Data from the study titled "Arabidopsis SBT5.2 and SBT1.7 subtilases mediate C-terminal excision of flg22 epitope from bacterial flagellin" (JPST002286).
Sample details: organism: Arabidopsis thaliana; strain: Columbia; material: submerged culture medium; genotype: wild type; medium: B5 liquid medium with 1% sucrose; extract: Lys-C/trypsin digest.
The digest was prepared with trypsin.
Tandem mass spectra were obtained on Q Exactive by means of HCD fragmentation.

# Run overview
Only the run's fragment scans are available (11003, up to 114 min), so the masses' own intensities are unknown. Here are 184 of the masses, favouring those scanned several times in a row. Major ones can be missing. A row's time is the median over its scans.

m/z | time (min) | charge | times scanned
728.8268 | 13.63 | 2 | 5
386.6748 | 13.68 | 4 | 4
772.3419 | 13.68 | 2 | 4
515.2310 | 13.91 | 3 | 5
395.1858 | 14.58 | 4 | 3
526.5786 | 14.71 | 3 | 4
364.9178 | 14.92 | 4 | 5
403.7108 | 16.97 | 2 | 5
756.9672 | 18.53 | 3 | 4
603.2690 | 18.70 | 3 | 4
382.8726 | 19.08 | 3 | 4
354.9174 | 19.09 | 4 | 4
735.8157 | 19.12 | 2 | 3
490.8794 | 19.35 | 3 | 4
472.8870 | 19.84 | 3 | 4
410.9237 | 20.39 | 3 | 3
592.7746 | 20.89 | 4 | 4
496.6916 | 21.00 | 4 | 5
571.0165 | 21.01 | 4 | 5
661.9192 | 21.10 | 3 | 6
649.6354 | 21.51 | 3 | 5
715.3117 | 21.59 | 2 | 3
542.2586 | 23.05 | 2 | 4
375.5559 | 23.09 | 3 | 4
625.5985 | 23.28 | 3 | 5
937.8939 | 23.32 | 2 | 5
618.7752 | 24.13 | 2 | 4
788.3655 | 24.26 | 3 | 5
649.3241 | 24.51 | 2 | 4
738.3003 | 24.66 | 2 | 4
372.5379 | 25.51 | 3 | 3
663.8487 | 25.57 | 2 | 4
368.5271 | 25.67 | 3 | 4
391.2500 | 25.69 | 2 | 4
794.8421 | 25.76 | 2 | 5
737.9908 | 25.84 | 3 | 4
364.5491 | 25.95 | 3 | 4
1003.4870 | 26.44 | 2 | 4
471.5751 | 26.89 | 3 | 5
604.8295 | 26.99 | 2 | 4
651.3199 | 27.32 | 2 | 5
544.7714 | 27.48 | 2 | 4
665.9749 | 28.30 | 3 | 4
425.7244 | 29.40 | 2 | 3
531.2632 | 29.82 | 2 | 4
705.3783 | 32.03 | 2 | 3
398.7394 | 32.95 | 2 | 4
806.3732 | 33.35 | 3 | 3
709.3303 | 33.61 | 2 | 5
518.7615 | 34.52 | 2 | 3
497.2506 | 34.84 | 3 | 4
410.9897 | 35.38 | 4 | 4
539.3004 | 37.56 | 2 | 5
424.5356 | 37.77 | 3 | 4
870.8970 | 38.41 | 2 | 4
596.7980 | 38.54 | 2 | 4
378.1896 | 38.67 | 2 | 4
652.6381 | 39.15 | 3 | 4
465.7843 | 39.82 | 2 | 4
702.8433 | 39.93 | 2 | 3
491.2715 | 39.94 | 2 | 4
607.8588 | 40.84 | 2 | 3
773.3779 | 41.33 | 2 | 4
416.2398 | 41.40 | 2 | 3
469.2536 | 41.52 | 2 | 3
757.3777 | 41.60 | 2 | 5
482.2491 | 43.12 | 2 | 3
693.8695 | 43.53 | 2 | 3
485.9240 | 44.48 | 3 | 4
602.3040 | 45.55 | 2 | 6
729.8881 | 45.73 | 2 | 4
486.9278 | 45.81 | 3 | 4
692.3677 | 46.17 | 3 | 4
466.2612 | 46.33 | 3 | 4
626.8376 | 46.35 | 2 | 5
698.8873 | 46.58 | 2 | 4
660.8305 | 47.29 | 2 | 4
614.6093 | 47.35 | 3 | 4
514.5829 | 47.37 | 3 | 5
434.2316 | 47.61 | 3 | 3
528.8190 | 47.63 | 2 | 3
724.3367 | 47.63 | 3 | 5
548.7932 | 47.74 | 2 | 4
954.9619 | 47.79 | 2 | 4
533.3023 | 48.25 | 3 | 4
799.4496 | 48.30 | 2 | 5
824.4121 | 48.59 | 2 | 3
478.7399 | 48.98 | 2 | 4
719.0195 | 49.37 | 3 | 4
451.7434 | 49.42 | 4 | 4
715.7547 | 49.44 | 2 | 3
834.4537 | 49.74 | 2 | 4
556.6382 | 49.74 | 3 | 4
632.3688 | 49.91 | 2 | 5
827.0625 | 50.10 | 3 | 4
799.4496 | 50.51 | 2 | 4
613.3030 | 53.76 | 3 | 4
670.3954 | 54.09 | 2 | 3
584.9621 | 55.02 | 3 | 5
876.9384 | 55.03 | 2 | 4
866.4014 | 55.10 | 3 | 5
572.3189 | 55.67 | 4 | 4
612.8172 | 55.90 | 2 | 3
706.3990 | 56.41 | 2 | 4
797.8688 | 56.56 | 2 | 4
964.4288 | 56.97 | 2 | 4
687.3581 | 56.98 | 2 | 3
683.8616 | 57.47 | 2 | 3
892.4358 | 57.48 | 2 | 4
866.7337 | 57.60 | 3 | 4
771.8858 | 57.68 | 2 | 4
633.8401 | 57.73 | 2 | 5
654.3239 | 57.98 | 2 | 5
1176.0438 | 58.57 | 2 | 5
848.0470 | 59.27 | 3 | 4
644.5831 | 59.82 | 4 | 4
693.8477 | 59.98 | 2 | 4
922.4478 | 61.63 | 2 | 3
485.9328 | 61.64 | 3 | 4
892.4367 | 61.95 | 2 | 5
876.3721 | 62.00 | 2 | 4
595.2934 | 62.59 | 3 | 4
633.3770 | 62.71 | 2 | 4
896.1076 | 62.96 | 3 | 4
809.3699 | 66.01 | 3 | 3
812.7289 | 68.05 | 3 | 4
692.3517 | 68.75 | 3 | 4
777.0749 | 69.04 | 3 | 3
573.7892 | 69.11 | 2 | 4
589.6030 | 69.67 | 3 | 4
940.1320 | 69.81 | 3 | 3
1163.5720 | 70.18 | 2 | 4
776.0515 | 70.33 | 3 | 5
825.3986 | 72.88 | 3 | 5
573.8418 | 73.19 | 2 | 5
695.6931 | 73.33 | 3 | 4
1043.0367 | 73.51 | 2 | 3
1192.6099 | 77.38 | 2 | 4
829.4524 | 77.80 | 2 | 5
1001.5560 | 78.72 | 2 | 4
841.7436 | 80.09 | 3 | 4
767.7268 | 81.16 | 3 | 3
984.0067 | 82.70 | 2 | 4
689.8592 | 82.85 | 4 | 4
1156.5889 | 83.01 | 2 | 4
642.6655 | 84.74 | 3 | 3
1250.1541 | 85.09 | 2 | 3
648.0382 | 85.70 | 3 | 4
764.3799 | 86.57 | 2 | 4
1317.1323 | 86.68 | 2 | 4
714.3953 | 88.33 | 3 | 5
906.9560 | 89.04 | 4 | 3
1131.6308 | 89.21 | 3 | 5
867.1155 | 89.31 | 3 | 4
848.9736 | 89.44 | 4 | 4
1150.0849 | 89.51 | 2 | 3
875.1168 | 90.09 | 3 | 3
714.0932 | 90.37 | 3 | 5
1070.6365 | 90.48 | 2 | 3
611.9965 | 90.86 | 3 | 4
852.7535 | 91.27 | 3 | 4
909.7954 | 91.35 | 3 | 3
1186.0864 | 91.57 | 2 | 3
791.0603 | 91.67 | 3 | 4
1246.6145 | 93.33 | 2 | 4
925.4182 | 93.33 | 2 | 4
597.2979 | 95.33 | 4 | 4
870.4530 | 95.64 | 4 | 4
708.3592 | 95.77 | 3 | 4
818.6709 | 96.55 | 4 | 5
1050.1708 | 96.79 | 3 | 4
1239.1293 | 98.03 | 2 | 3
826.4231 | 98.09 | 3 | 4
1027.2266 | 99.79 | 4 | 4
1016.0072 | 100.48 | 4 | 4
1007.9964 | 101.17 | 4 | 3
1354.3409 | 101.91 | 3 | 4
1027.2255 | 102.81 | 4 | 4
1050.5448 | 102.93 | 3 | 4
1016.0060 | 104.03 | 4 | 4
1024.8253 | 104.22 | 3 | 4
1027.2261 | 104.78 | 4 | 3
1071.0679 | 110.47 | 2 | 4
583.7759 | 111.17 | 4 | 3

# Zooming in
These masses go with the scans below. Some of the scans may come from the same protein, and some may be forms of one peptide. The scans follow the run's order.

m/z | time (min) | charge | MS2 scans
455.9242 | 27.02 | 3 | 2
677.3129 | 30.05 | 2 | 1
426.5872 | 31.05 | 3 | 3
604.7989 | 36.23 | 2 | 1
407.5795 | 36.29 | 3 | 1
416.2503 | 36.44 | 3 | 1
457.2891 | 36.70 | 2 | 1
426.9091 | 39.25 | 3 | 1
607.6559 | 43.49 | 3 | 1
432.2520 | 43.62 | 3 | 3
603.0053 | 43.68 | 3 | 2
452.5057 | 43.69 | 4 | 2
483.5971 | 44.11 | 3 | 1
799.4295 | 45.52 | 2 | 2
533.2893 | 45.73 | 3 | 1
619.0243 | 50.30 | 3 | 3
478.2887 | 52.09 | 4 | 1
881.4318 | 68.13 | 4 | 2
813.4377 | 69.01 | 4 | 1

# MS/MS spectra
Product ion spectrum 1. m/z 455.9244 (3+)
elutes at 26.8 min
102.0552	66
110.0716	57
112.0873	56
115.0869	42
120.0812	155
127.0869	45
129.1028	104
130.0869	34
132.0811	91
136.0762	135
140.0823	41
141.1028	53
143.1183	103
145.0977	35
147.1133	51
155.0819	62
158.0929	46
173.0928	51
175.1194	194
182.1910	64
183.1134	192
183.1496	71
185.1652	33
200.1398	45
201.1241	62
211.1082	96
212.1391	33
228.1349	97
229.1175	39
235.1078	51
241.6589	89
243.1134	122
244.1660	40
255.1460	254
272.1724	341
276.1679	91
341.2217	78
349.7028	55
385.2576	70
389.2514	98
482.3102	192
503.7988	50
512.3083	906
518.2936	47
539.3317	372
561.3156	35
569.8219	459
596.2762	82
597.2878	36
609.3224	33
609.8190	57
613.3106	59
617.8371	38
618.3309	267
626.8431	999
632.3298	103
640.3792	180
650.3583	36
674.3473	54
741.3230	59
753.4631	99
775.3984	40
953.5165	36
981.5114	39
Explained peaks: y1 +R 175.1194, y2 +P 272.1724, y3 +I 385.2576, y4 +P 482.3102, y4 2+ 241.6589, y5 +G 539.3317, y6 +T 640.3792, y7 +L 753.4631, y9 2+ +NR 512.3083, y10 2+ +D 569.8219, y11 2+ +N 626.8431, b2 +LN 228.1349, b5 +DNR 613.3106, b9 981.5114, y1-NH3 158.0929, y2-NH3 255.1460, y9-NH3 2+ 503.7988, y11-H2O 2+ 617.8371, y11-NH3 2+ 618.3309, b2-NH3 211.1082, b5-NH3 596.2762, a2 200.1398, a9 953.5165, GP-CO internal 127.0869, GP internal 155.0819, R-NH3 immonium 112.0873
Leading candidate: LNDNRLTGPIPR
Match confidence: 0.99

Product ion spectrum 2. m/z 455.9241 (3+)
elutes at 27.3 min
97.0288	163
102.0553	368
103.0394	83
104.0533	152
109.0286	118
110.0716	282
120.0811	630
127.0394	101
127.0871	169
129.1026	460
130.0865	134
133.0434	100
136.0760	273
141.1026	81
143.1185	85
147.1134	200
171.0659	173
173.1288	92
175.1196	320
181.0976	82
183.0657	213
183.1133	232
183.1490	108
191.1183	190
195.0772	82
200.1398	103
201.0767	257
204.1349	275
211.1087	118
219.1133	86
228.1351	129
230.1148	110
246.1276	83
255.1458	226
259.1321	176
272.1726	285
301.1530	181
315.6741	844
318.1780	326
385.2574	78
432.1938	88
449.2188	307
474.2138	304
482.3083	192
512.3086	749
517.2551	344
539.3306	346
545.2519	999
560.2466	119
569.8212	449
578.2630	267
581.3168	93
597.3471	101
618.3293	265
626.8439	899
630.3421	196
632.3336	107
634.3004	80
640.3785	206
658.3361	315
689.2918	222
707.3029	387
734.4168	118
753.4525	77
Same precursor as scan 1 and at about the same time. The peaks in common include that scan's y2, y3, y4, y5, y6, y9 2+, y10 2+ and y11 2+.
Explained peaks: y1 +R 175.1196, y2 +P 272.1726, y3 +I 385.2574, y4 +P 482.3083, y5 +G 539.3306, y6 +T 640.3785, y9 2+ +NRL 512.3086, y10 2+ +D 569.8212, y11 2+ +N 626.8439, b2 +LN 228.1351, y2-NH3 255.1458, y11-NH3 2+ 618.3293, b2-NH3 211.1087, a2 200.1398
Leading candidate: LNDNRLTGPIPR
Match confidence: 0.99
Likely also present: AMRDAIEEMNGK, charge 3, m/z 455.55; its peaks: y1 147.1134, y2 204.1349, y3 318.1780, y4 449.2188, b4 474.2138, b5 545.2519, y5 578.2630, b6 658.3361, y6 707.3029

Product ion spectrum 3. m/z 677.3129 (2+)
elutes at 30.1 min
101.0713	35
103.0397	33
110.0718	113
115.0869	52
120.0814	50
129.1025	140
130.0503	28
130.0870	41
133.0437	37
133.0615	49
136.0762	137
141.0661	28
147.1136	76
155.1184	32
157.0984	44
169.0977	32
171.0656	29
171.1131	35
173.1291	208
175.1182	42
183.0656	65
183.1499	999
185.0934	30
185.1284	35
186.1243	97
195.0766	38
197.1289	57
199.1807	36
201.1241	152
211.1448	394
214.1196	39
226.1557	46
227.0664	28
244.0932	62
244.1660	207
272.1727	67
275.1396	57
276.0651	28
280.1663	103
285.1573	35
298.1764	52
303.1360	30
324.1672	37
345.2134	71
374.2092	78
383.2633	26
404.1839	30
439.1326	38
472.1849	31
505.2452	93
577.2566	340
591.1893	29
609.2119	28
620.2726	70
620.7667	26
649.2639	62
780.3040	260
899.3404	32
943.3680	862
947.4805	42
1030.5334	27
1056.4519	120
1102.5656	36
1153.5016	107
Explained peaks: y1 +K 147.1136, y2 +P 244.1660, y3 +T 345.2134, y4 +C[Carbamidomethyl] 505.2452, y5 +D 620.2726, y6 +C[Carbamidomethyl] 780.3040, y7 +Y 943.3680, y7 2+ 472.1849, y8 +I 1056.4519, y9 +P 1153.5016, y9 2+ 577.2566, y10 2+ +S 620.7667, b2 +LS 201.1241, b3 +P 298.1764, y1-H2O 129.1025, y1-NH3 130.0870, y2-H2O 226.1557, b3-H2O 280.1663, a2 173.1291, SP-CO internal 157.0984, PI-CO internal 183.1499, SP internal 185.0934, PI internal 211.1448, C[Carbamidomethyl]D internal 276.0651, PIY internal 374.2092, YC[Carbamidomethyl]D internal 439.1326, PIYC[Carbamidomethyl]D internal 649.2639, C(cam) immonium 133.0437, Y immonium 136.0762
Leading candidate: LSPIYC[Carbamidomethyl]DC[Carbamidomethyl]TPK
Match confidence: 0.99

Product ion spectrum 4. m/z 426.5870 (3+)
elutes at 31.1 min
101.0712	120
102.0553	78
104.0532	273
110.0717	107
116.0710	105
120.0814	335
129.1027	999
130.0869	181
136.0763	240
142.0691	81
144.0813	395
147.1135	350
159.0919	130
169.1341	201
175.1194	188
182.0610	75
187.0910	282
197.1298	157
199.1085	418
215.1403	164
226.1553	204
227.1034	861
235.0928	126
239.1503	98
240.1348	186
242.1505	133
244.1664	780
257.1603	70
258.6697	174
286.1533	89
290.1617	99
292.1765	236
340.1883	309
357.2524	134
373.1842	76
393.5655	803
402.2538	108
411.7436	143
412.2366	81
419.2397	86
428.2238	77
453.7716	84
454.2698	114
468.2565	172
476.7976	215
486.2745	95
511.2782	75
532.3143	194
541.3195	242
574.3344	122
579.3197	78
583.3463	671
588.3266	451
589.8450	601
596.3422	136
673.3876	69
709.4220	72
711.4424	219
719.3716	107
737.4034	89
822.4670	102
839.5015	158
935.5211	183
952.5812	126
Explained peaks: y1 +K 147.1135, y2 +P 244.1664, y3 +L 357.2524, y5 +PE 583.3463, y5 2+ 292.1765, y6 +K 711.4424, y7 +Q 839.5015, y8 +I 952.5812, y8 2+ 476.7976, y9 2+ +E 541.3195, y10 2+ +P 589.8450, y10 3+ 393.5655, b2 +VP 197.1298, y1-H2O 129.1027, y1-NH3 130.0869, y2-H2O 226.1553, y7-NH3 822.4670, y7-NH3 2+ 411.7436, y9-H2O 2+ 532.3143, a2 169.1341, PEI internal 340.1883, PEIQK internal 596.3422, Q immonium 101.0712, E immonium 102.0553
Leading candidate: VPEIQKPELPK
Match confidence: 0.99

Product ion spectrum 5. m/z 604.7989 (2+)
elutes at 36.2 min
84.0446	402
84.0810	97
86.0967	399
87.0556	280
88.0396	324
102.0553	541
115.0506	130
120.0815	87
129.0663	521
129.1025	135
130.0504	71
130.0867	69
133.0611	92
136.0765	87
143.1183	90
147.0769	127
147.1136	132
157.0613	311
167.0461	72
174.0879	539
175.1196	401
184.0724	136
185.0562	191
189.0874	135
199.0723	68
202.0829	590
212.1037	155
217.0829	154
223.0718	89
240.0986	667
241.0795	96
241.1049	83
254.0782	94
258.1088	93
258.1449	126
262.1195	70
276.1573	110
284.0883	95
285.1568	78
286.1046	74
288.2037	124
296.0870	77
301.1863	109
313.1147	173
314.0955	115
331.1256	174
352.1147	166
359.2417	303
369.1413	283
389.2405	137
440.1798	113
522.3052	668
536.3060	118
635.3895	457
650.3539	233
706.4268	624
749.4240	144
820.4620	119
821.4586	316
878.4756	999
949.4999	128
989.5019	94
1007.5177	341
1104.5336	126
Explained peaks: y1 +R 175.1196, y2 +L 288.2037, y3 +A 359.2417, y4 +Y 522.3052, y5 +L 635.3895, y6 +A 706.4268, y7 +D 821.4586, y8 +G 878.4756, y9 +E 1007.5177, b2 +NS 202.0829, b3 +E 331.1256, y9-H2O 989.5019, b2-H2O 184.0724, b2-NH3 185.0562, b3-H2O 313.1147, b3-NH3 314.0955, a1 87.0556, a2 174.0879, SE-CO internal 189.0874, SE-H2O internal 199.0723, SE internal 217.0829, E-H2O immonium 84.0446, L/I immonium 86.0967, D immonium 88.0396, E immonium 102.0553, Y immonium 136.0765
Leading candidate: NSEGDALYALR
Match confidence: 0.99

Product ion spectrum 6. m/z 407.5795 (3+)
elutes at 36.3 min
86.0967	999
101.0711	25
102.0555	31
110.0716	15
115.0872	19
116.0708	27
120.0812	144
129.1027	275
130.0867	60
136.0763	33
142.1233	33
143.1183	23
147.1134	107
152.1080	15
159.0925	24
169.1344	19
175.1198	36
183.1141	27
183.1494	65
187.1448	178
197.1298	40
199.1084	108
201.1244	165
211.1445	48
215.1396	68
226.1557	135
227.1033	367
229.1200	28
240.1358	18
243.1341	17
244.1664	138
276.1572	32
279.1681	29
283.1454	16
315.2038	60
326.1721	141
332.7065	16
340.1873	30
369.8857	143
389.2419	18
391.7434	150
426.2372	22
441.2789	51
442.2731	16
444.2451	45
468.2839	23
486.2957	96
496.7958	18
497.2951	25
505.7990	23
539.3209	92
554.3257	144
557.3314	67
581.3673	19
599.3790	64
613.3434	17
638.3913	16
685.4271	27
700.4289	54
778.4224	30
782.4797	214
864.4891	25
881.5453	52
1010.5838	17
Explained peaks: y1 +K 147.1134, y2 +P 244.1664, y3 +A 315.2038, y4 +E 444.2451, y5 +L 557.3314, y5 2+ 279.1681, y6 +K 685.4271, y7 +P 782.4797, y7 2+ 391.7434, y8 +V 881.5453, y8 2+ 441.2789, y9 +E 1010.5838, y9 2+ 505.7990, y10 2+ +P 554.3257, y10 3+ 369.8857, b2 +LP 211.1445, b3 +E 340.1873, b6 2+ +VPK 332.7065, y1-H2O 129.1027, y1-NH3 130.0867, y2-H2O 226.1557, y4-H2O 426.2372, y5-H2O 539.3209, y9-H2O 2+ 496.7958, a2 183.1494, VP-CO internal 169.1344, VP internal 197.1298, PE-CO internal 199.1084, EV-CO internal 201.1244, LE-CO internal 215.1396, PE internal 227.1033, EV internal 229.1200, LE internal 243.1341, PEV internal 326.1721, PKLE internal 468.2839, L/I immonium 86.0967, E immonium 102.0555
Leading candidate: LPEVPKLEAPK
Match confidence: 0.99

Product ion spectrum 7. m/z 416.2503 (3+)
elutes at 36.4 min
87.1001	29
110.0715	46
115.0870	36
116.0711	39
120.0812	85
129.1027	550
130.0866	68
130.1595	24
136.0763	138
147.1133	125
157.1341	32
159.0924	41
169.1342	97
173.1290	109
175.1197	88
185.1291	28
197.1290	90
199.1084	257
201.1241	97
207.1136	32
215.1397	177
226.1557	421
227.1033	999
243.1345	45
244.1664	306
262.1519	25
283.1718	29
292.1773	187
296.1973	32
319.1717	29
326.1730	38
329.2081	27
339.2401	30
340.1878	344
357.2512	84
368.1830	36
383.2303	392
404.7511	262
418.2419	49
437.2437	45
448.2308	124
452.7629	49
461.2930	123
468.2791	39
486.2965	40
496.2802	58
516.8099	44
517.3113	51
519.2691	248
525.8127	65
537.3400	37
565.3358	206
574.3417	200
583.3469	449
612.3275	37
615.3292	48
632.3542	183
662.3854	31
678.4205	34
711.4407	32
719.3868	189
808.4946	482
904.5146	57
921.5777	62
Explained peaks: y1 +K 147.1133, y2 +P 244.1664, y3 +L 357.2512, y4 +E 486.2965, y5 +P 583.3469, y5 2+ 292.1773, y6 +K 711.4407, y7 +P 808.4946, y7 2+ 404.7511, y8 +I 921.5777, y8 2+ 461.2930, y9 2+ +E 525.8127, y10 2+ +P 574.3417, y10 3+ 383.2303, b2 +VP 197.1290, b3 +E 326.1730, y1-H2O 129.1027, y1-NH3 130.0866, y2-H2O 226.1557, y3-H2O 339.2401, y4-H2O 468.2791, y5-H2O 565.3358, y5-H2O 2+ 283.1718, y9-H2O 2+ 516.8099, b8-NH3 2+ 437.2437, a2 169.1342, PEI internal 340.1878, PEIPKP internal 662.3854, y9-H2O 2+ iso1 517.3113
Leading candidate: VPEIPKPELPK
Match confidence: 0.99
Likely also present: LSIAWSR, charge 2, m/z 416.74; its peaks: y1 175.1197, b2 201.1241, y2 262.1519, y3 448.2308, y4 519.2691, y5 632.3542, y6 719.3868

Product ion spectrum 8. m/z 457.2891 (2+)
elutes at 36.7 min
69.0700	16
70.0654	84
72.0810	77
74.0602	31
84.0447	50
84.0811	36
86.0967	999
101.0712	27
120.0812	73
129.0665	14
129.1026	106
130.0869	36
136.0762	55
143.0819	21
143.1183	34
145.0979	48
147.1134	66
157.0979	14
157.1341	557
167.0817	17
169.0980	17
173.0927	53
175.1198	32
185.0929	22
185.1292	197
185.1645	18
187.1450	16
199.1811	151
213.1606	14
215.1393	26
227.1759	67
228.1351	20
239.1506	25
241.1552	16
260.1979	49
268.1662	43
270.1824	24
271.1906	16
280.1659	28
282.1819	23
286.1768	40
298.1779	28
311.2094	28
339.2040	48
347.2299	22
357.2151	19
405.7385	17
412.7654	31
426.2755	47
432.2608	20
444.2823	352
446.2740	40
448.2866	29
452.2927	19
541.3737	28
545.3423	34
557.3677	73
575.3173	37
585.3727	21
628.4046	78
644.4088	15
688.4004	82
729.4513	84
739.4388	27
Explained peaks: y1 +K 147.1134, y2 +L 260.1979, y3 +S 347.2299, y4 +P 444.2823, y5 +I 557.3677, y6 +A 628.4046, y7 +T 729.4513, b2 +AL 185.1292, b3 +T 286.1768, b4 +A 357.2151, y1-H2O 129.1026, y1-NH3 130.0869, y4-H2O 426.2755, y5-H2O 2+ 270.1824, y8-H2O 2+ 412.7654, b3-H2O 268.1662, b4-H2O 339.2040, b5-H2O 452.2927, a2 157.1341, prec-H2O 2+ 448.2866, TA-CO internal 145.0979, PS-CO internal 157.0979, PS-H2O internal 167.0817, TA internal 173.0927, PS internal 185.0929, LT-CO internal 187.1450, LT internal 215.1393, IPS-H2O internal 280.1659, AIP internal 282.1819, IPS internal 298.1779, P immonium 70.0654, T immonium 74.0602, K-NH3 immonium 84.0811, L/I immonium 86.0967
Leading candidate: ALTAIPSLK
Match confidence: 0.99

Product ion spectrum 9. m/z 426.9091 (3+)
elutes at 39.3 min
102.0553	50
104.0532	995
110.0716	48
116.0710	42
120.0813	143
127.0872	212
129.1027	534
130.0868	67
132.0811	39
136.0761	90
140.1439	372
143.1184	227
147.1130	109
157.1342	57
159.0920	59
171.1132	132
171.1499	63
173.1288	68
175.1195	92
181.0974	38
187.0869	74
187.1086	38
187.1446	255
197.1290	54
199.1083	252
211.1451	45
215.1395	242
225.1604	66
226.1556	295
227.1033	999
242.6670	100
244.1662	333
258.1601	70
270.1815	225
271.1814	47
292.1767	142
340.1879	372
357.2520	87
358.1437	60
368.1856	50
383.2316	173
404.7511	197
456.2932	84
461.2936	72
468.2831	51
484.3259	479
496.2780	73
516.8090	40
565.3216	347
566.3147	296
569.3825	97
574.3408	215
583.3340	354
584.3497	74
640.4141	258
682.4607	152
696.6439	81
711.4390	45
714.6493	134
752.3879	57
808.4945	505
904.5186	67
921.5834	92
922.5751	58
Explained peaks: y1 +K 147.1130, y2 +P 244.1662, y3 +L 357.2520, y5 2+ +PE 292.1767, y6 +K 711.4390, y7 +P 808.4945, y7 2+ 404.7511, y8 +I 921.5834, y8 2+ 461.2936, y10 2+ +PE 574.3408, y10 3+ 383.2316, b3 +MPE 358.1437, y1-H2O 129.1027, y1-NH3 130.0868, y2-H2O 226.1556, y4-H2O 468.2831, y5-NH3 566.3147, y9-H2O 2+ 516.8090, PEI internal 340.1879, E immonium 102.0553, M immonium 104.0532
Leading candidate: MPEIPKPELPK
Match confidence: 0.99

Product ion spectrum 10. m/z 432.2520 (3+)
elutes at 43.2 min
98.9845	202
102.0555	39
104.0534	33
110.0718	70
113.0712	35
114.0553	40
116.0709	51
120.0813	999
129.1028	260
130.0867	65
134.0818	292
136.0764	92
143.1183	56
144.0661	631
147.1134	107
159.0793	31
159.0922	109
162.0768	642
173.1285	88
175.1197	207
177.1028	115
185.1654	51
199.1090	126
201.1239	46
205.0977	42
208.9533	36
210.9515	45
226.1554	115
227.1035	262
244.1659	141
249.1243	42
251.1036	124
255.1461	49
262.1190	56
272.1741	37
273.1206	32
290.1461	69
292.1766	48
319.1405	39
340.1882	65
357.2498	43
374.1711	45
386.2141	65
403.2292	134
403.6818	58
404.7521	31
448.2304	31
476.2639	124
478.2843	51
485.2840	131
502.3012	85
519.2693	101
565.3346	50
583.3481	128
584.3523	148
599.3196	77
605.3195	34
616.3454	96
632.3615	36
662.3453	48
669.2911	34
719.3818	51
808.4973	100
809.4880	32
Explained peaks: y1 +K 147.1134, y2 +P 244.1659, y3 +L 357.2498, y5 +PE 583.3481, y5 2+ 292.1766, y7 +PK 808.4973, y7 2+ 404.7521, y8 2+ +F 478.2843, b3 +LPE 340.1882, y1-H2O 129.1028, y1-NH3 130.0867, y2-H2O 226.1554, y5-H2O 565.3346, PEF internal 374.1711, PEFPK internal 599.3196, E immonium 102.0555, F immonium 120.0813
Leading candidate: LPEFPKPELPK
Match confidence: 0.90
Other contenders: PELPKFPEIPK - 0.10
More than one peptide fits the precursor and some of the fragments.

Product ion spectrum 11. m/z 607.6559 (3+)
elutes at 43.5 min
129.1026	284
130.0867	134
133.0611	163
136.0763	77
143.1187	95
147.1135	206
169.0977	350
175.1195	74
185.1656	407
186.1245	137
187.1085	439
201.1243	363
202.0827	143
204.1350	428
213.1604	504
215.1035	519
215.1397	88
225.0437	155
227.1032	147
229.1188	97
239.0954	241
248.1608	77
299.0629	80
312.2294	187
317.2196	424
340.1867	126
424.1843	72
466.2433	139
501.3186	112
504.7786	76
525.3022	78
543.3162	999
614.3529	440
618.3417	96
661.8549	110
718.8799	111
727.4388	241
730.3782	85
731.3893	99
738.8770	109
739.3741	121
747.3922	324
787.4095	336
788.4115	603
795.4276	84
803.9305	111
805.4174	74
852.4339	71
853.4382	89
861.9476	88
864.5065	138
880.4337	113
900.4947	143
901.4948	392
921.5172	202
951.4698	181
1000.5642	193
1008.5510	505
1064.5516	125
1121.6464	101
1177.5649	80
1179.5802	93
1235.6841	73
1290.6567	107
Explained peaks: y1 +K 147.1135, y2 +G 204.1350, y3 +L 317.2196, y5 +PE 543.3162, y6 +A 614.3529, y7 +L 727.4388, y9 +GH 921.5172, y10 +S 1008.5510, y10 2+ 504.7786, y11 +L 1121.6464, y12 +N 1235.6841, y12 2+ 618.3417, y13 2+ +S 661.8549, y14 2+ +N 718.8799, y15 2+ +G 747.3922, y16 2+ +L 803.9305, b2 +VD 215.1035, y1-H2O 129.1026, y1-NH3 130.0867, y2-H2O 186.1245, y5-H2O 525.3022, y15-NH3 2+ 738.8770, y16-NH3 2+ 795.4276, y17-H2O 2+ 852.4339, a2 187.1085, AP internal 169.0977, LS internal 201.1243, NS internal 202.0827, PE internal 227.1032, DL internal 229.1188, PEL internal 340.1867, y15-NH3 2+ iso1 739.3741
Leading candidate: VDLGNSNLSGHLAPELGK
Match confidence: 0.99

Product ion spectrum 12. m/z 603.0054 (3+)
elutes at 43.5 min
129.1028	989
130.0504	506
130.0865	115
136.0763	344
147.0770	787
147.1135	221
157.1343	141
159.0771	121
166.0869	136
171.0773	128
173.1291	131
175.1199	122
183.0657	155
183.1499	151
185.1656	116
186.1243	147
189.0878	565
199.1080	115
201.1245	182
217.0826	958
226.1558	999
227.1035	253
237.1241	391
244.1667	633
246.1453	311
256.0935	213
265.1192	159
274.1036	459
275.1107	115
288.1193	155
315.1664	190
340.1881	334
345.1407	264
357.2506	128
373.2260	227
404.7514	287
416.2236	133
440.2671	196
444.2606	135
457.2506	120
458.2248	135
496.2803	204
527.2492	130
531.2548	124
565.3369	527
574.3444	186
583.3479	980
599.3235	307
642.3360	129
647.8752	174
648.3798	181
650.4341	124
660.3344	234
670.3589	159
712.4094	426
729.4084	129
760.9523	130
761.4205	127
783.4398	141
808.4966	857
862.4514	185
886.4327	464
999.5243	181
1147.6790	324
Explained peaks: y1 +K 147.1135, y2 +P 244.1667, y3 +L 357.2506, y5 +PE 583.3479, y7 +PK 808.4966, y7 2+ 404.7514, y10 +PEI 1147.6790, y10 2+ 574.3444, y11 2+ +F 647.8752, b2 +SE 217.0826, b3 +A 288.1193, b6 +PKF 660.3344, b8 +PE 886.4327, b9 +I 999.5243, y1-H2O 129.1028, y1-NH3 130.0865, y2-H2O 226.1558, y5-H2O 565.3369, a2 189.0878, PEI internal 340.1881, PKF internal 373.2260, APKF internal 444.2606, PKFPE internal 599.3235, PKFPEI internal 712.4094, y11 2+ iso1 648.3798
Leading candidate: SEAPKFPEIPKPELPK
Match confidence: 0.99

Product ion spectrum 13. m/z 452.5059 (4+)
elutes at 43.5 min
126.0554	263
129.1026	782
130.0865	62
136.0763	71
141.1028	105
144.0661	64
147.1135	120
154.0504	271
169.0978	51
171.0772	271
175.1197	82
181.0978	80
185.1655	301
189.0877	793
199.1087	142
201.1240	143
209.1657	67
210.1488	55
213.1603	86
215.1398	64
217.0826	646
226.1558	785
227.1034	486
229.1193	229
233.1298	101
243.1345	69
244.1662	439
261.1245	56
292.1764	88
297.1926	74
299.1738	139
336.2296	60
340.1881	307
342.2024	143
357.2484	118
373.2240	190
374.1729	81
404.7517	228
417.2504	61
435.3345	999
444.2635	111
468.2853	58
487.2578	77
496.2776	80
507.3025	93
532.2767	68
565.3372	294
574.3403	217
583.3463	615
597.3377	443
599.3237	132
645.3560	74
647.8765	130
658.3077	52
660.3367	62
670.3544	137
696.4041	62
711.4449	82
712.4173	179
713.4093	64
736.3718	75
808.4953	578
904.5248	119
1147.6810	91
Same neutral mass as scan 12, at another charge and at about the same time. Shared peaks include that scan's y2, y3, y5, y7, y7 2+, y10, y10 2+ and y11 2+.
Explained peaks: y1 +K 147.1135, y2 +P 244.1662, y3 +L 357.2484, y5 +PE 583.3463, y5 2+ 292.1764, y6 +K 711.4449, y7 +P 808.4953, y7 2+ 404.7517, y10 +PEI 1147.6810, y10 2+ 574.3403, y11 2+ +F 647.8765, y13 3+ +PK 507.3025, b2 +SE 217.0826, b6 660.3367, y1-H2O 129.1026, y1-NH3 130.0865, y2-H2O 226.1558, y4-H2O 468.2853, y5-H2O 565.3372, a2 189.0877, APK internal 297.1926, PEI internal 340.1881, PKF internal 373.2240, FPE internal 374.1729, APKF internal 444.2635, FPEI internal 487.2578, PKFPE internal 599.3237
Leading candidate: SEAPKFPEIPKPELPK
Match confidence: 0.99

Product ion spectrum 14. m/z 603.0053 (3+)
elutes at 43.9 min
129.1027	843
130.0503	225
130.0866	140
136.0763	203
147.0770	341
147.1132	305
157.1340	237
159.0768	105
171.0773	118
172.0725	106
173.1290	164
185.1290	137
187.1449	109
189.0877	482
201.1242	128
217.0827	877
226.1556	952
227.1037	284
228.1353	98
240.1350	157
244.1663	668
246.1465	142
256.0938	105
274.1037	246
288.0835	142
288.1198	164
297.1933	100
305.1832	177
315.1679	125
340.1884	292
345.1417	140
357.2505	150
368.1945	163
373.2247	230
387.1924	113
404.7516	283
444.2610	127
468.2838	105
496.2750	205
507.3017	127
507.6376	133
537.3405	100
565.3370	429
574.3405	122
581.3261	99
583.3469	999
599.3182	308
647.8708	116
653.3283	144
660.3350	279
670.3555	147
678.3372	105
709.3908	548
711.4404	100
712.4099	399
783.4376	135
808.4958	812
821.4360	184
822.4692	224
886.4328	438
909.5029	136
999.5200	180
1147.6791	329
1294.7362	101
The same precursor as scan 12 and at about the same time. Shared peaks include scan 12's y2, y3, y5, y7, y7 2+, y10, y10 2+ and y11 2+.
Explained peaks: y1 +K 147.1132, y2 +P 244.1663, y3 +L 357.2505, y5 +PE 583.3469, y6 +K 711.4404, y7 +P 808.4958, y7 2+ 404.7516, y10 +PEI 1147.6791, y10 2+ 574.3405, y11 +F 1294.7362, y11 2+ 647.8708, y13 3+ +PK 507.3017, b2 +SE 217.0827, b3 +A 288.1198, b6 +PKF 660.3350, b8 +PE 886.4328, b9 +I 999.5200, y1-H2O 129.1027, y1-NH3 130.0866, y2-H2O 226.1556, y4-H2O 468.2838, y5-H2O 565.3370, a2 189.0877, PE internal 227.1037, APK internal 297.1933, PEI internal 340.1884, PKF internal 373.2247, APKF internal 444.2610, PKFPE internal 599.3182, PKFPEI internal 712.4099, y13 3+ iso1 507.6376
Leading candidate: SEAPKFPEIPKPELPK
Match confidence: 0.99

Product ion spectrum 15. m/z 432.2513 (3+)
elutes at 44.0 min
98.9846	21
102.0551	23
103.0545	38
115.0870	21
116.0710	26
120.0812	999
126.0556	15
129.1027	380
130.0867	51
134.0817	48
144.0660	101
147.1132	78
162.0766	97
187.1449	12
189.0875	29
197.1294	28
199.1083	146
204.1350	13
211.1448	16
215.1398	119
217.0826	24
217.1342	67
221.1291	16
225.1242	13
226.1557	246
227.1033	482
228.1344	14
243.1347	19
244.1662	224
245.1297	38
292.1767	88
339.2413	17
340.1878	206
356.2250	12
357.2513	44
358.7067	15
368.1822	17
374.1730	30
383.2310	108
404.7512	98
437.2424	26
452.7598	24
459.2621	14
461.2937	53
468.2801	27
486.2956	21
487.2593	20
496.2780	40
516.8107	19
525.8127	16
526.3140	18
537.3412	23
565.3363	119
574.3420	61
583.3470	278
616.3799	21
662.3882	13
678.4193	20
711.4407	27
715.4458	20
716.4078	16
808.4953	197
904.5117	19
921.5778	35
Compared with scan 14, the neutral mass is about 512.26 Da lighter. Shared peaks include scan 14's y1, y2, y3, y5, y6, y7, y7 2+ and y10 2+. Shifted by that mass: that scan's b8 to 374.1730 (b3 here), b9 to 487.2593 (b4 here).
Explained peaks: y1 +K 147.1132, y2 +P 244.1662, y3 +L 357.2513, y4 +E 486.2956, y5 +P 583.3470, y5 2+ 292.1767, y6 +K 711.4407, y6 2+ 356.2250, y7 +P 808.4953, y7 2+ 404.7512, y8 +I 921.5778, y8 2+ 461.2937, y9 2+ +E 525.8127, y10 2+ +P 574.3420, y10 3+ 383.2310, b2 +FP 245.1297, b3 +E 374.1730, b4 +I 487.2593, y1-H2O 129.1027, y1-NH3 130.0867, y2-H2O 226.1557, y3-H2O 339.2413, y4-H2O 468.2801, y5-H2O 565.3363, y9-H2O 2+ 516.8107, a2 217.1342, a4 459.2621, PE-CO internal 199.1083, IP internal 211.1448, EI-CO internal 215.1398, EI-H2O internal 225.1242, PE internal 227.1033, EI internal 243.1347, PEI internal 340.1878, PEIP internal 437.2424, PEIPKP internal 662.3882, E immonium 102.0551, F immonium 120.0812, y9 2+ iso1 526.3140
Leading candidate: FPEIPKPELPK
Match confidence: 0.99

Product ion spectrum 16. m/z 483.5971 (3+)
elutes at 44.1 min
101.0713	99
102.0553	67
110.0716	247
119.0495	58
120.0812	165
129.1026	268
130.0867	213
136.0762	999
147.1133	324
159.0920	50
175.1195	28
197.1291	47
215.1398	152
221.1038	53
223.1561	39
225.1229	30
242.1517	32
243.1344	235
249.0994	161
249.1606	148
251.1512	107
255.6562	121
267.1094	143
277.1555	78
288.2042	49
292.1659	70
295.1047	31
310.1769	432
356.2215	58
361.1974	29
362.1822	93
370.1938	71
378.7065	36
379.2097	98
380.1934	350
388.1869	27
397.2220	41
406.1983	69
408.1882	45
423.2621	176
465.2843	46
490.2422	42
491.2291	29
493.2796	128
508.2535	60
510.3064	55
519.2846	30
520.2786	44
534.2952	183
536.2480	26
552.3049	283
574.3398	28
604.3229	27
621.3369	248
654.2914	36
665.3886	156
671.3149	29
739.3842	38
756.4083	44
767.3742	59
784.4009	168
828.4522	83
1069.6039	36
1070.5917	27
Explained peaks: y1 +K 147.1133, y2 +Y 310.1769, y3 +L 423.2621, y4 +E 552.3049, y5 +L 665.3886, y6 +Y 828.4522, y8 +LQ 1069.6039, b2 +LE 243.1344, b3 +H 380.1934, b4 +L 493.2796, b5 +Q 621.3369, b6 +Y 784.4009, y1-H2O 129.1026, y1-NH3 130.0867, y2-H2O 292.1659, y4-H2O 534.2952, b2-H2O 225.1229, b3-H2O 362.1822, b6-NH3 767.3742, a2 215.1398, a4 465.2843, a6 756.4083, HL-CO internal 223.1561, LQ internal 242.1517, EH-H2O internal 249.0994, YL-CO internal 249.1606, HL internal 251.1512, EH internal 267.1094, YL internal 277.1555, LEL internal 356.2215, HLQ internal 379.2097, YLE-H2O internal 388.1869, YLE internal 406.1983, EHLQ internal 508.2535, YLEL internal 519.2846, Q immonium 101.0713, E immonium 102.0553, H immonium 110.0716, Y immonium 136.0762
Leading candidate: LEHLQYLELYK
Match confidence: 0.99

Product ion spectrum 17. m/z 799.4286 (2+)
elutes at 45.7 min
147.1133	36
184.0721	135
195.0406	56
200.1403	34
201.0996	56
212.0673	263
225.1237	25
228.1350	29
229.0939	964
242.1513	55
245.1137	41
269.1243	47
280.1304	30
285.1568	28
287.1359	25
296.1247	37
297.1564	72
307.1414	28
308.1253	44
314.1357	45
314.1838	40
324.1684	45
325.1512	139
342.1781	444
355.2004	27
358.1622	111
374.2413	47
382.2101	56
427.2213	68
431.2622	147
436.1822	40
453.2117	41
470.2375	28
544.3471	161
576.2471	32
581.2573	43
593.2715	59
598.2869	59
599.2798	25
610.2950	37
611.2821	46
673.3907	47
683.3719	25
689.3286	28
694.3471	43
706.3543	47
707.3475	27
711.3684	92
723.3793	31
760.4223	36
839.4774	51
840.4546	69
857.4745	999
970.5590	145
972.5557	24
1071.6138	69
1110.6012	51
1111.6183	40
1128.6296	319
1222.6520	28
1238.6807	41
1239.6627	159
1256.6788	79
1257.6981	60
Explained peaks: y1 +K 147.1133, y3 +NL 374.2413, y4 +G 431.2622, y5 +L 544.3471, y6 +E 673.3907, y7 +S 760.4223, y8 +P 857.4745, y9 +I 970.5590, y10 +T 1071.6138, y11 +G 1128.6296, y12 +Q 1256.6788, b2 +NN 229.0939, b3 +I 342.1781, b4 +Q 470.2375, y8-NH3 840.4546, y12-H2O 1238.6807, y12-NH3 1239.6627, b2-NH3 212.0673, b3-H2O 324.1684, b3-NH3 325.1512, b4-NH3 453.2117, b6-H2O 610.2950, b6-NH3 611.2821, b7-H2O 723.3793, a2 201.0996, a3 314.1838, NI-CO internal 200.1403, NI internal 228.1350, IQ internal 242.1513, QGT-H2O internal 269.1243, LGN internal 285.1568, QGT internal 287.1359, PSE-H2O internal 296.1247, PSE internal 314.1357, IPSE internal 427.2213, PSELGN internal 598.2869
Leading candidate: NNIQGTIPSELGNLK
Match confidence: 0.99

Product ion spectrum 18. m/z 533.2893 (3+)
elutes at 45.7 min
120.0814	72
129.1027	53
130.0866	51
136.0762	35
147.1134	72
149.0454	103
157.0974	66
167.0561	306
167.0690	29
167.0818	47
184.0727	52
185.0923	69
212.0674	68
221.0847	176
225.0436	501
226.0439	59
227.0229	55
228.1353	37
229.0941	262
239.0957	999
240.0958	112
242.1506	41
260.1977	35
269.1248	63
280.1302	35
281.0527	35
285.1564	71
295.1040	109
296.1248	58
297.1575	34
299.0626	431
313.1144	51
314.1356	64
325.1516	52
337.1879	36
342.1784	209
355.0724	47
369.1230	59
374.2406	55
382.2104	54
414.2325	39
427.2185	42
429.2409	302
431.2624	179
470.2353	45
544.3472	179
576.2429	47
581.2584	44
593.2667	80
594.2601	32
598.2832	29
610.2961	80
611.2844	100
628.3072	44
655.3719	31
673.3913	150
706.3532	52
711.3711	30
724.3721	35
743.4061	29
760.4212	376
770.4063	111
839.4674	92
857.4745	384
Same neutral mass as scan 17, at another charge and at about the same time. Recurring here: that scan's b4, y1, y3, y4, y5, y6, y7 and y8.
Explained peaks: y1 +K 147.1134, y2 +L 260.1977, y3 +N 374.2406, y4 +G 431.2624, y5 +L 544.3472, y6 +E 673.3913, y7 +S 760.4212, y8 +P 857.4745, y8 2+ 429.2409, b2 +NN 229.0941, b3 +I 342.1784, b4 +Q 470.2353, b6 +GT 628.3072, y1-H2O 129.1027, y1-NH3 130.0866, y4-NH3 414.2325, y8-H2O 839.4674, b2-NH3 212.0674, b3-NH3 325.1516, b6-H2O 610.2961, b6-NH3 611.2844, LGN internal 285.1564, PSE-H2O internal 296.1248, PSE internal 314.1356, IPSE internal 427.2185, PSELGN internal 598.2832
Leading candidate: NNIQGTIPSELGNLK
Match confidence: 0.99

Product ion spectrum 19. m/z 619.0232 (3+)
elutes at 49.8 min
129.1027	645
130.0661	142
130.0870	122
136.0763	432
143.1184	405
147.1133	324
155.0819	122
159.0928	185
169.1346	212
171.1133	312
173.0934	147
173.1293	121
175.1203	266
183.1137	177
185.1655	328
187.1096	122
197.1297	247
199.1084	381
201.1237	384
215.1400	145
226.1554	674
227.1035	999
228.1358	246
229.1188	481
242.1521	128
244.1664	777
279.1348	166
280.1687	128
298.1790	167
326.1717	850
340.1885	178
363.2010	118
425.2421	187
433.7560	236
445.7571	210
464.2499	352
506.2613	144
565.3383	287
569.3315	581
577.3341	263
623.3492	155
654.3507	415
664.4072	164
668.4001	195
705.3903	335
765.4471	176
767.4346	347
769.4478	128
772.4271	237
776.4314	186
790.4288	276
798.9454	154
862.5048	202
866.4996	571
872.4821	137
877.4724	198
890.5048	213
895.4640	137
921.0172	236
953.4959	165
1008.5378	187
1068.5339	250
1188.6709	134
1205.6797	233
Explained peaks: y1 +K 147.1133, y2 +P 244.1664, y5 +PEV 569.3315, y6 +V 668.4001, y7 +T 769.4478, y8 +P 866.4996, y8 2+ 433.7560, y11 +PEL 1205.6797, y14 2+ +VPK 765.4471, b2 +VP 197.1297, b3 +E 326.1717, b4 +V 425.2421, y1-H2O 129.1027, y1-NH3 130.0870, y2-H2O 226.1554, a2 169.1346, a3 298.1790, PEL internal 340.1885, PKPEL internal 565.3383
Leading candidate: VPEVPKPELPTVPEVPK
Match confidence: 0.99

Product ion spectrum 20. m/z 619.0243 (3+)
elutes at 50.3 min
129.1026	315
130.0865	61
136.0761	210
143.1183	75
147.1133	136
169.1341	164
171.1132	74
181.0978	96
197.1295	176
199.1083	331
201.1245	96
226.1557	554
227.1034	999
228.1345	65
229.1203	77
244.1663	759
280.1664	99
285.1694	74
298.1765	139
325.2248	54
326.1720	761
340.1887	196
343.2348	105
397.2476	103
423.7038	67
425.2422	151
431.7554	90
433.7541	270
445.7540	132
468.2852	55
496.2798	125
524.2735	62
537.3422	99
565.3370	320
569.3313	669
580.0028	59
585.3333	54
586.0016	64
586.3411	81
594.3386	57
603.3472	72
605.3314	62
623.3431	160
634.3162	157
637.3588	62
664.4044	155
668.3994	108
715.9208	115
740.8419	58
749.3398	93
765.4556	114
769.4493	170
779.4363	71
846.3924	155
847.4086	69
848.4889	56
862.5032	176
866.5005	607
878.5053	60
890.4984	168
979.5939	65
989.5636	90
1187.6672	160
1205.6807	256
Same precursor as scan 19. Shared peaks include scan 19's y2, y5, y6, y7, y8, y8 2+, y11 and y14 2+.
Explained peaks: y1 +K 147.1133, y2 +P 244.1663, y3 +V 343.2348, y5 +PE 569.3313, y5 2+ 285.1694, y6 +V 668.3994, y7 +T 769.4493, y8 +P 866.5005, y8 2+ 433.7541, y9 +L 979.5939, y11 +PE 1205.6807, y11 2+ 603.3472, y13 2+ +PK 715.9208, y14 2+ +V 765.4556, y16 2+ +PE 878.5053, y16 3+ 586.0016, b2 +VP 197.1295, b3 +E 326.1720, b4 +V 425.2422, b9 989.5636, b11 +PT 1187.6672, b11 2+ 594.3386, y1-H2O 129.1026, y1-NH3 130.0865, y2-H2O 226.1557, y3-H2O 325.2248, y8-H2O 848.4889, b11-H2O 2+ 585.3333, a2 169.1341, a3 298.1765, a4 397.2476, PT-CO internal 171.1132, PT-H2O internal 181.0978, PT internal 199.1083, TV internal 201.1245, PE internal 227.1034, EV internal 229.1203, PEL internal 340.1887, KPEL internal 468.2852, PTVPE internal 524.2735, PKPEL internal 565.3370, PTVPEV internal 623.3431, PELPTV internal 637.3588, y16 3+ iso1 586.3411
Leading candidate: VPEVPKPELPTVPEVPK
Match confidence: 0.99

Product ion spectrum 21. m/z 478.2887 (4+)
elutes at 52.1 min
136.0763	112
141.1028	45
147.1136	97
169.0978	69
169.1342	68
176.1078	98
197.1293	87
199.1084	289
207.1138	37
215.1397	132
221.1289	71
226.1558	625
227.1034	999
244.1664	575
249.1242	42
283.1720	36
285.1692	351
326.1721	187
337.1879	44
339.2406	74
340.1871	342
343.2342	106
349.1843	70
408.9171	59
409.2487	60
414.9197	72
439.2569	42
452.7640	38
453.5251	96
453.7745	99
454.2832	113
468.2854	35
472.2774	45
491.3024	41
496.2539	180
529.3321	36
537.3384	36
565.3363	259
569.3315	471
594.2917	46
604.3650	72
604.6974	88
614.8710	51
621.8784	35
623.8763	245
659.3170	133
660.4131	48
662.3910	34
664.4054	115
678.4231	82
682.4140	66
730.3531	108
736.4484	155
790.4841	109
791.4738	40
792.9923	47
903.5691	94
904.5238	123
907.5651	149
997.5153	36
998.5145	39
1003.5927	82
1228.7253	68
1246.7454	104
Against scan 7, the neutral mass is about 663.40 Da heavier. Recurring here: that scan's b2, b3, y1 and y2. Shifted by that mass, divided by the ion's charge: that scan's y5 to 1246.7454 (y11 here), y5 2+ to 623.8763 (y11 2+ here), y7 2+ to 736.4484 (y13 2+ here), y8 2+ to 792.9923 (y14 2+ here), y10 3+ to 604.3650 (y16 3+ here).
Explained peaks: y1 +K 147.1136, y2 +P 244.1664, y3 +V 343.2342, y4 +E 472.2774, y5 +P 569.3315, y5 2+ 285.1692, y6 +L 682.4140, y8 +PK 907.5651, y8 2+ 454.2832, y11 +PEL 1246.7454, y11 2+ 623.8763, y13 2+ +PK 736.4484, y13 3+ 491.3024, y14 2+ +I 792.9923, y16 3+ +PE 604.3650, y16 4+ 453.5251, b2 +VP 197.1293, b3 +E 326.1721, b4 +I 439.2569, b6 +PK 664.4054, b9 +PEL 1003.5927, b11 +PK 1228.7253, b11 2+ 614.8710, y2-H2O 226.1558, a2 169.1342, IPK internal 339.2406, PEI internal 340.1871, EIPK internal 468.2854, PEIPK internal 565.3363, PEIPKP internal 662.3910, PELPKL internal 678.4231, y16 4+ iso1 453.7745, y16 3+ iso1 604.6974
Leading candidate: VPEIPKPELPKLPEVPK
Match confidence: 0.99

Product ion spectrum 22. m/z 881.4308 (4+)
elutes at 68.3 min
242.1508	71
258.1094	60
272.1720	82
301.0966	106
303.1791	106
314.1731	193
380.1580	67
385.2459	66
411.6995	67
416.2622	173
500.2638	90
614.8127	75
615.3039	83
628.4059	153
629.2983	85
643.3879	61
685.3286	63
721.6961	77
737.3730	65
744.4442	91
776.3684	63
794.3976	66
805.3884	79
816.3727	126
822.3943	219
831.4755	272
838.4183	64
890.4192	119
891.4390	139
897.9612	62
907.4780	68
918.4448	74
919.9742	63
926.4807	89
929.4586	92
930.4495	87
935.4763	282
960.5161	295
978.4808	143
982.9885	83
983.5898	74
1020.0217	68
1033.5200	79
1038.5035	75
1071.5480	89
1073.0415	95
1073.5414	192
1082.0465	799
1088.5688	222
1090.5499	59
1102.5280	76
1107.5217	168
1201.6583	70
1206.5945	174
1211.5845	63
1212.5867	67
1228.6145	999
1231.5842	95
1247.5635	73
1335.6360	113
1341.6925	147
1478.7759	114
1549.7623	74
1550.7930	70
Explained peaks: y2 +PR 272.1720, y5 +ENN 629.2983, y6 +F 776.3684, y7 +N 890.4192, y10 +PLQ 1228.6145, y10 2+ 614.8127, y11 +I 1341.6925, y12 +H 1478.7759, y13 +A 1549.7623, y17 2+ 982.9885, y18 2+ +T 1033.5200, y19 2+ +P 1082.0465, y19 3+ 721.6961, b3 +VVD 314.1731, b5 +VS 500.2638, b8 +SND 816.3727, b9 +L 929.4586, b12 +C[Carbamidomethyl]GT 1247.5635, y10-NH3 1211.5845, y19-H2O 2+ 1073.0415, y19-NH3 2+ 1073.5414, LQ internal 242.1508, y10-NH3 iso1 1212.5867
Leading candidate: VVDVSSNDLC[Carbamidomethyl]GTIPTNGPFAHIPLQNFENNPR
Match confidence: 0.99

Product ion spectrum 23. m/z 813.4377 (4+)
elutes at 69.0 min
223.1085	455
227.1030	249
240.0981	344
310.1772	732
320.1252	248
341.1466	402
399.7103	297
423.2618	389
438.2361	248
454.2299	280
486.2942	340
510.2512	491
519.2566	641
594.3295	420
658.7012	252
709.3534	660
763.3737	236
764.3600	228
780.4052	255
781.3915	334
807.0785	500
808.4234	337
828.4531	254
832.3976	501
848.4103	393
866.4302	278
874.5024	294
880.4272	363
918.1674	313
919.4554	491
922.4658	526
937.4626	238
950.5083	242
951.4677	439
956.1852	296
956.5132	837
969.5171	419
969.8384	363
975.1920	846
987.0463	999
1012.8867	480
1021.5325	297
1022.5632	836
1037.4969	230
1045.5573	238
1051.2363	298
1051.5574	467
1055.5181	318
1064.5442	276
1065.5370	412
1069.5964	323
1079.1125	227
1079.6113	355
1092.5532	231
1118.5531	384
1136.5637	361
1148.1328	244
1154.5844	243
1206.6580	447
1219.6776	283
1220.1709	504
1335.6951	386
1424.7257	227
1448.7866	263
Relative to scan 16, this peptide measures about 1801.95 Da heavier. The peaks in common include that scan's y2, y3, y6 and y8.
Explained peaks: y2 +YK 310.1772, y3 +L 423.2618, y6 +YLE 828.4531, y7 +Q 956.5132, y8 +L 1069.5964, y9 +H 1206.6580, y10 +E 1335.6951, y11 +L 1448.7866, y16 2+ 987.0463, y17 2+ +A 1022.5632, y18 2+ +L 1079.1125, y21 2+ +SGH 1219.6776, y24 3+ +SNL 918.1674, y25 3+ +N 956.1852, y26 3+ +G 975.1920, y27 3+ +L 1012.8867, y28 3+ +D 1051.2363, b23 3+ 808.4234, y18 2+ iso1 1079.6113, y21 2+ iso1 1220.1709
Leading candidate: VDLGNSNLSGHLAPELGKLEHLQYLELYK
Match confidence: 0.90
Likely also present: SYSVADLNYPSFAVNVDGVGAYK, charge 3, m/z 812.73; its peaks: y4 438.2361, y6 594.3295, y7 709.3534, y9 922.4658, y10 1021.5325

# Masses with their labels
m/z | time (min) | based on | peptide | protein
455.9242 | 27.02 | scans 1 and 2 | LNDNRLTGPIPR | LRR1
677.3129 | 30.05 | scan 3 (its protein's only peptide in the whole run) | LSPIYC[Carbamidomethyl]DC[Carbamidomethyl]TPK | SCRL7 (rests on one peptide)
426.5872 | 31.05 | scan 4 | VPEIQKPELPK | PELPK1
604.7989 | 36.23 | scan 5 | NSEGDALYALR | LRR1
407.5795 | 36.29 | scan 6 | LPEVPKLEAPK | PELPK1
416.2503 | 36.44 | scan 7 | VPEIPKPELPK | PELPK1
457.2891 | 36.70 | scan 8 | ALTAIPSLK | LRR1
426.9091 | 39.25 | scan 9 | MPEIPKPELPK | PELPK1
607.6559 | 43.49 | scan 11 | VDLGNSNLSGHLAPELGK | LRR1
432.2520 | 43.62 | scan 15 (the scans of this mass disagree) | FPEIPKPELPK | PELPK1
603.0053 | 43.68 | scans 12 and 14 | SEAPKFPEIPKPELPK | PELPK1
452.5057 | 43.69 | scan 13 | SEAPKFPEIPKPELPK | PELPK1
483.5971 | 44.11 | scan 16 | LEHLQYLELYK | LRR1 (or a close relative)
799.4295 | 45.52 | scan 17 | NNIQGTIPSELGNLK | LRR1
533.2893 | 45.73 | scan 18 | NNIQGTIPSELGNLK | LRR1
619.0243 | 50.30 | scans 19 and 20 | VPEVPKPELPTVPEVPK | PELPK1
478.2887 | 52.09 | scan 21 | VPEIPKPELPKLPEVPK | PELPK1
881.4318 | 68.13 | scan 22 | VVDVSSNDLC[Carbamidomethyl]GTIPTNGPFAHIPLQNFENNPR | LRR1
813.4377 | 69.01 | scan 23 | VDLGNSNLSGHLAPELGKLEHLQYLELYK | LRR1

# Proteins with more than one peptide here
- Scans 1, 2, 5, 8, 11, 16, 17, 18, 22 and 23: 8 peptides of Leucine-rich repeat protein 1 (LRR1, Q9FPJ5, Arabidopsis thaliana). These scans cover residues 28-38, 75-118 and 149-201 of its 218 residues. 1 of the peptides could also come from a close relative.
- Scans 4, 6, 7, 9, 10, 12, 13, 14, 15, 19, 20 and 21: 9 peptides of Protein PELPK1 (PELPK1, Q9LXB8, Arabidopsis thaliana). These scans cover residues 59-69, 114-146, 191-212 and 291-323 of its 370 residues.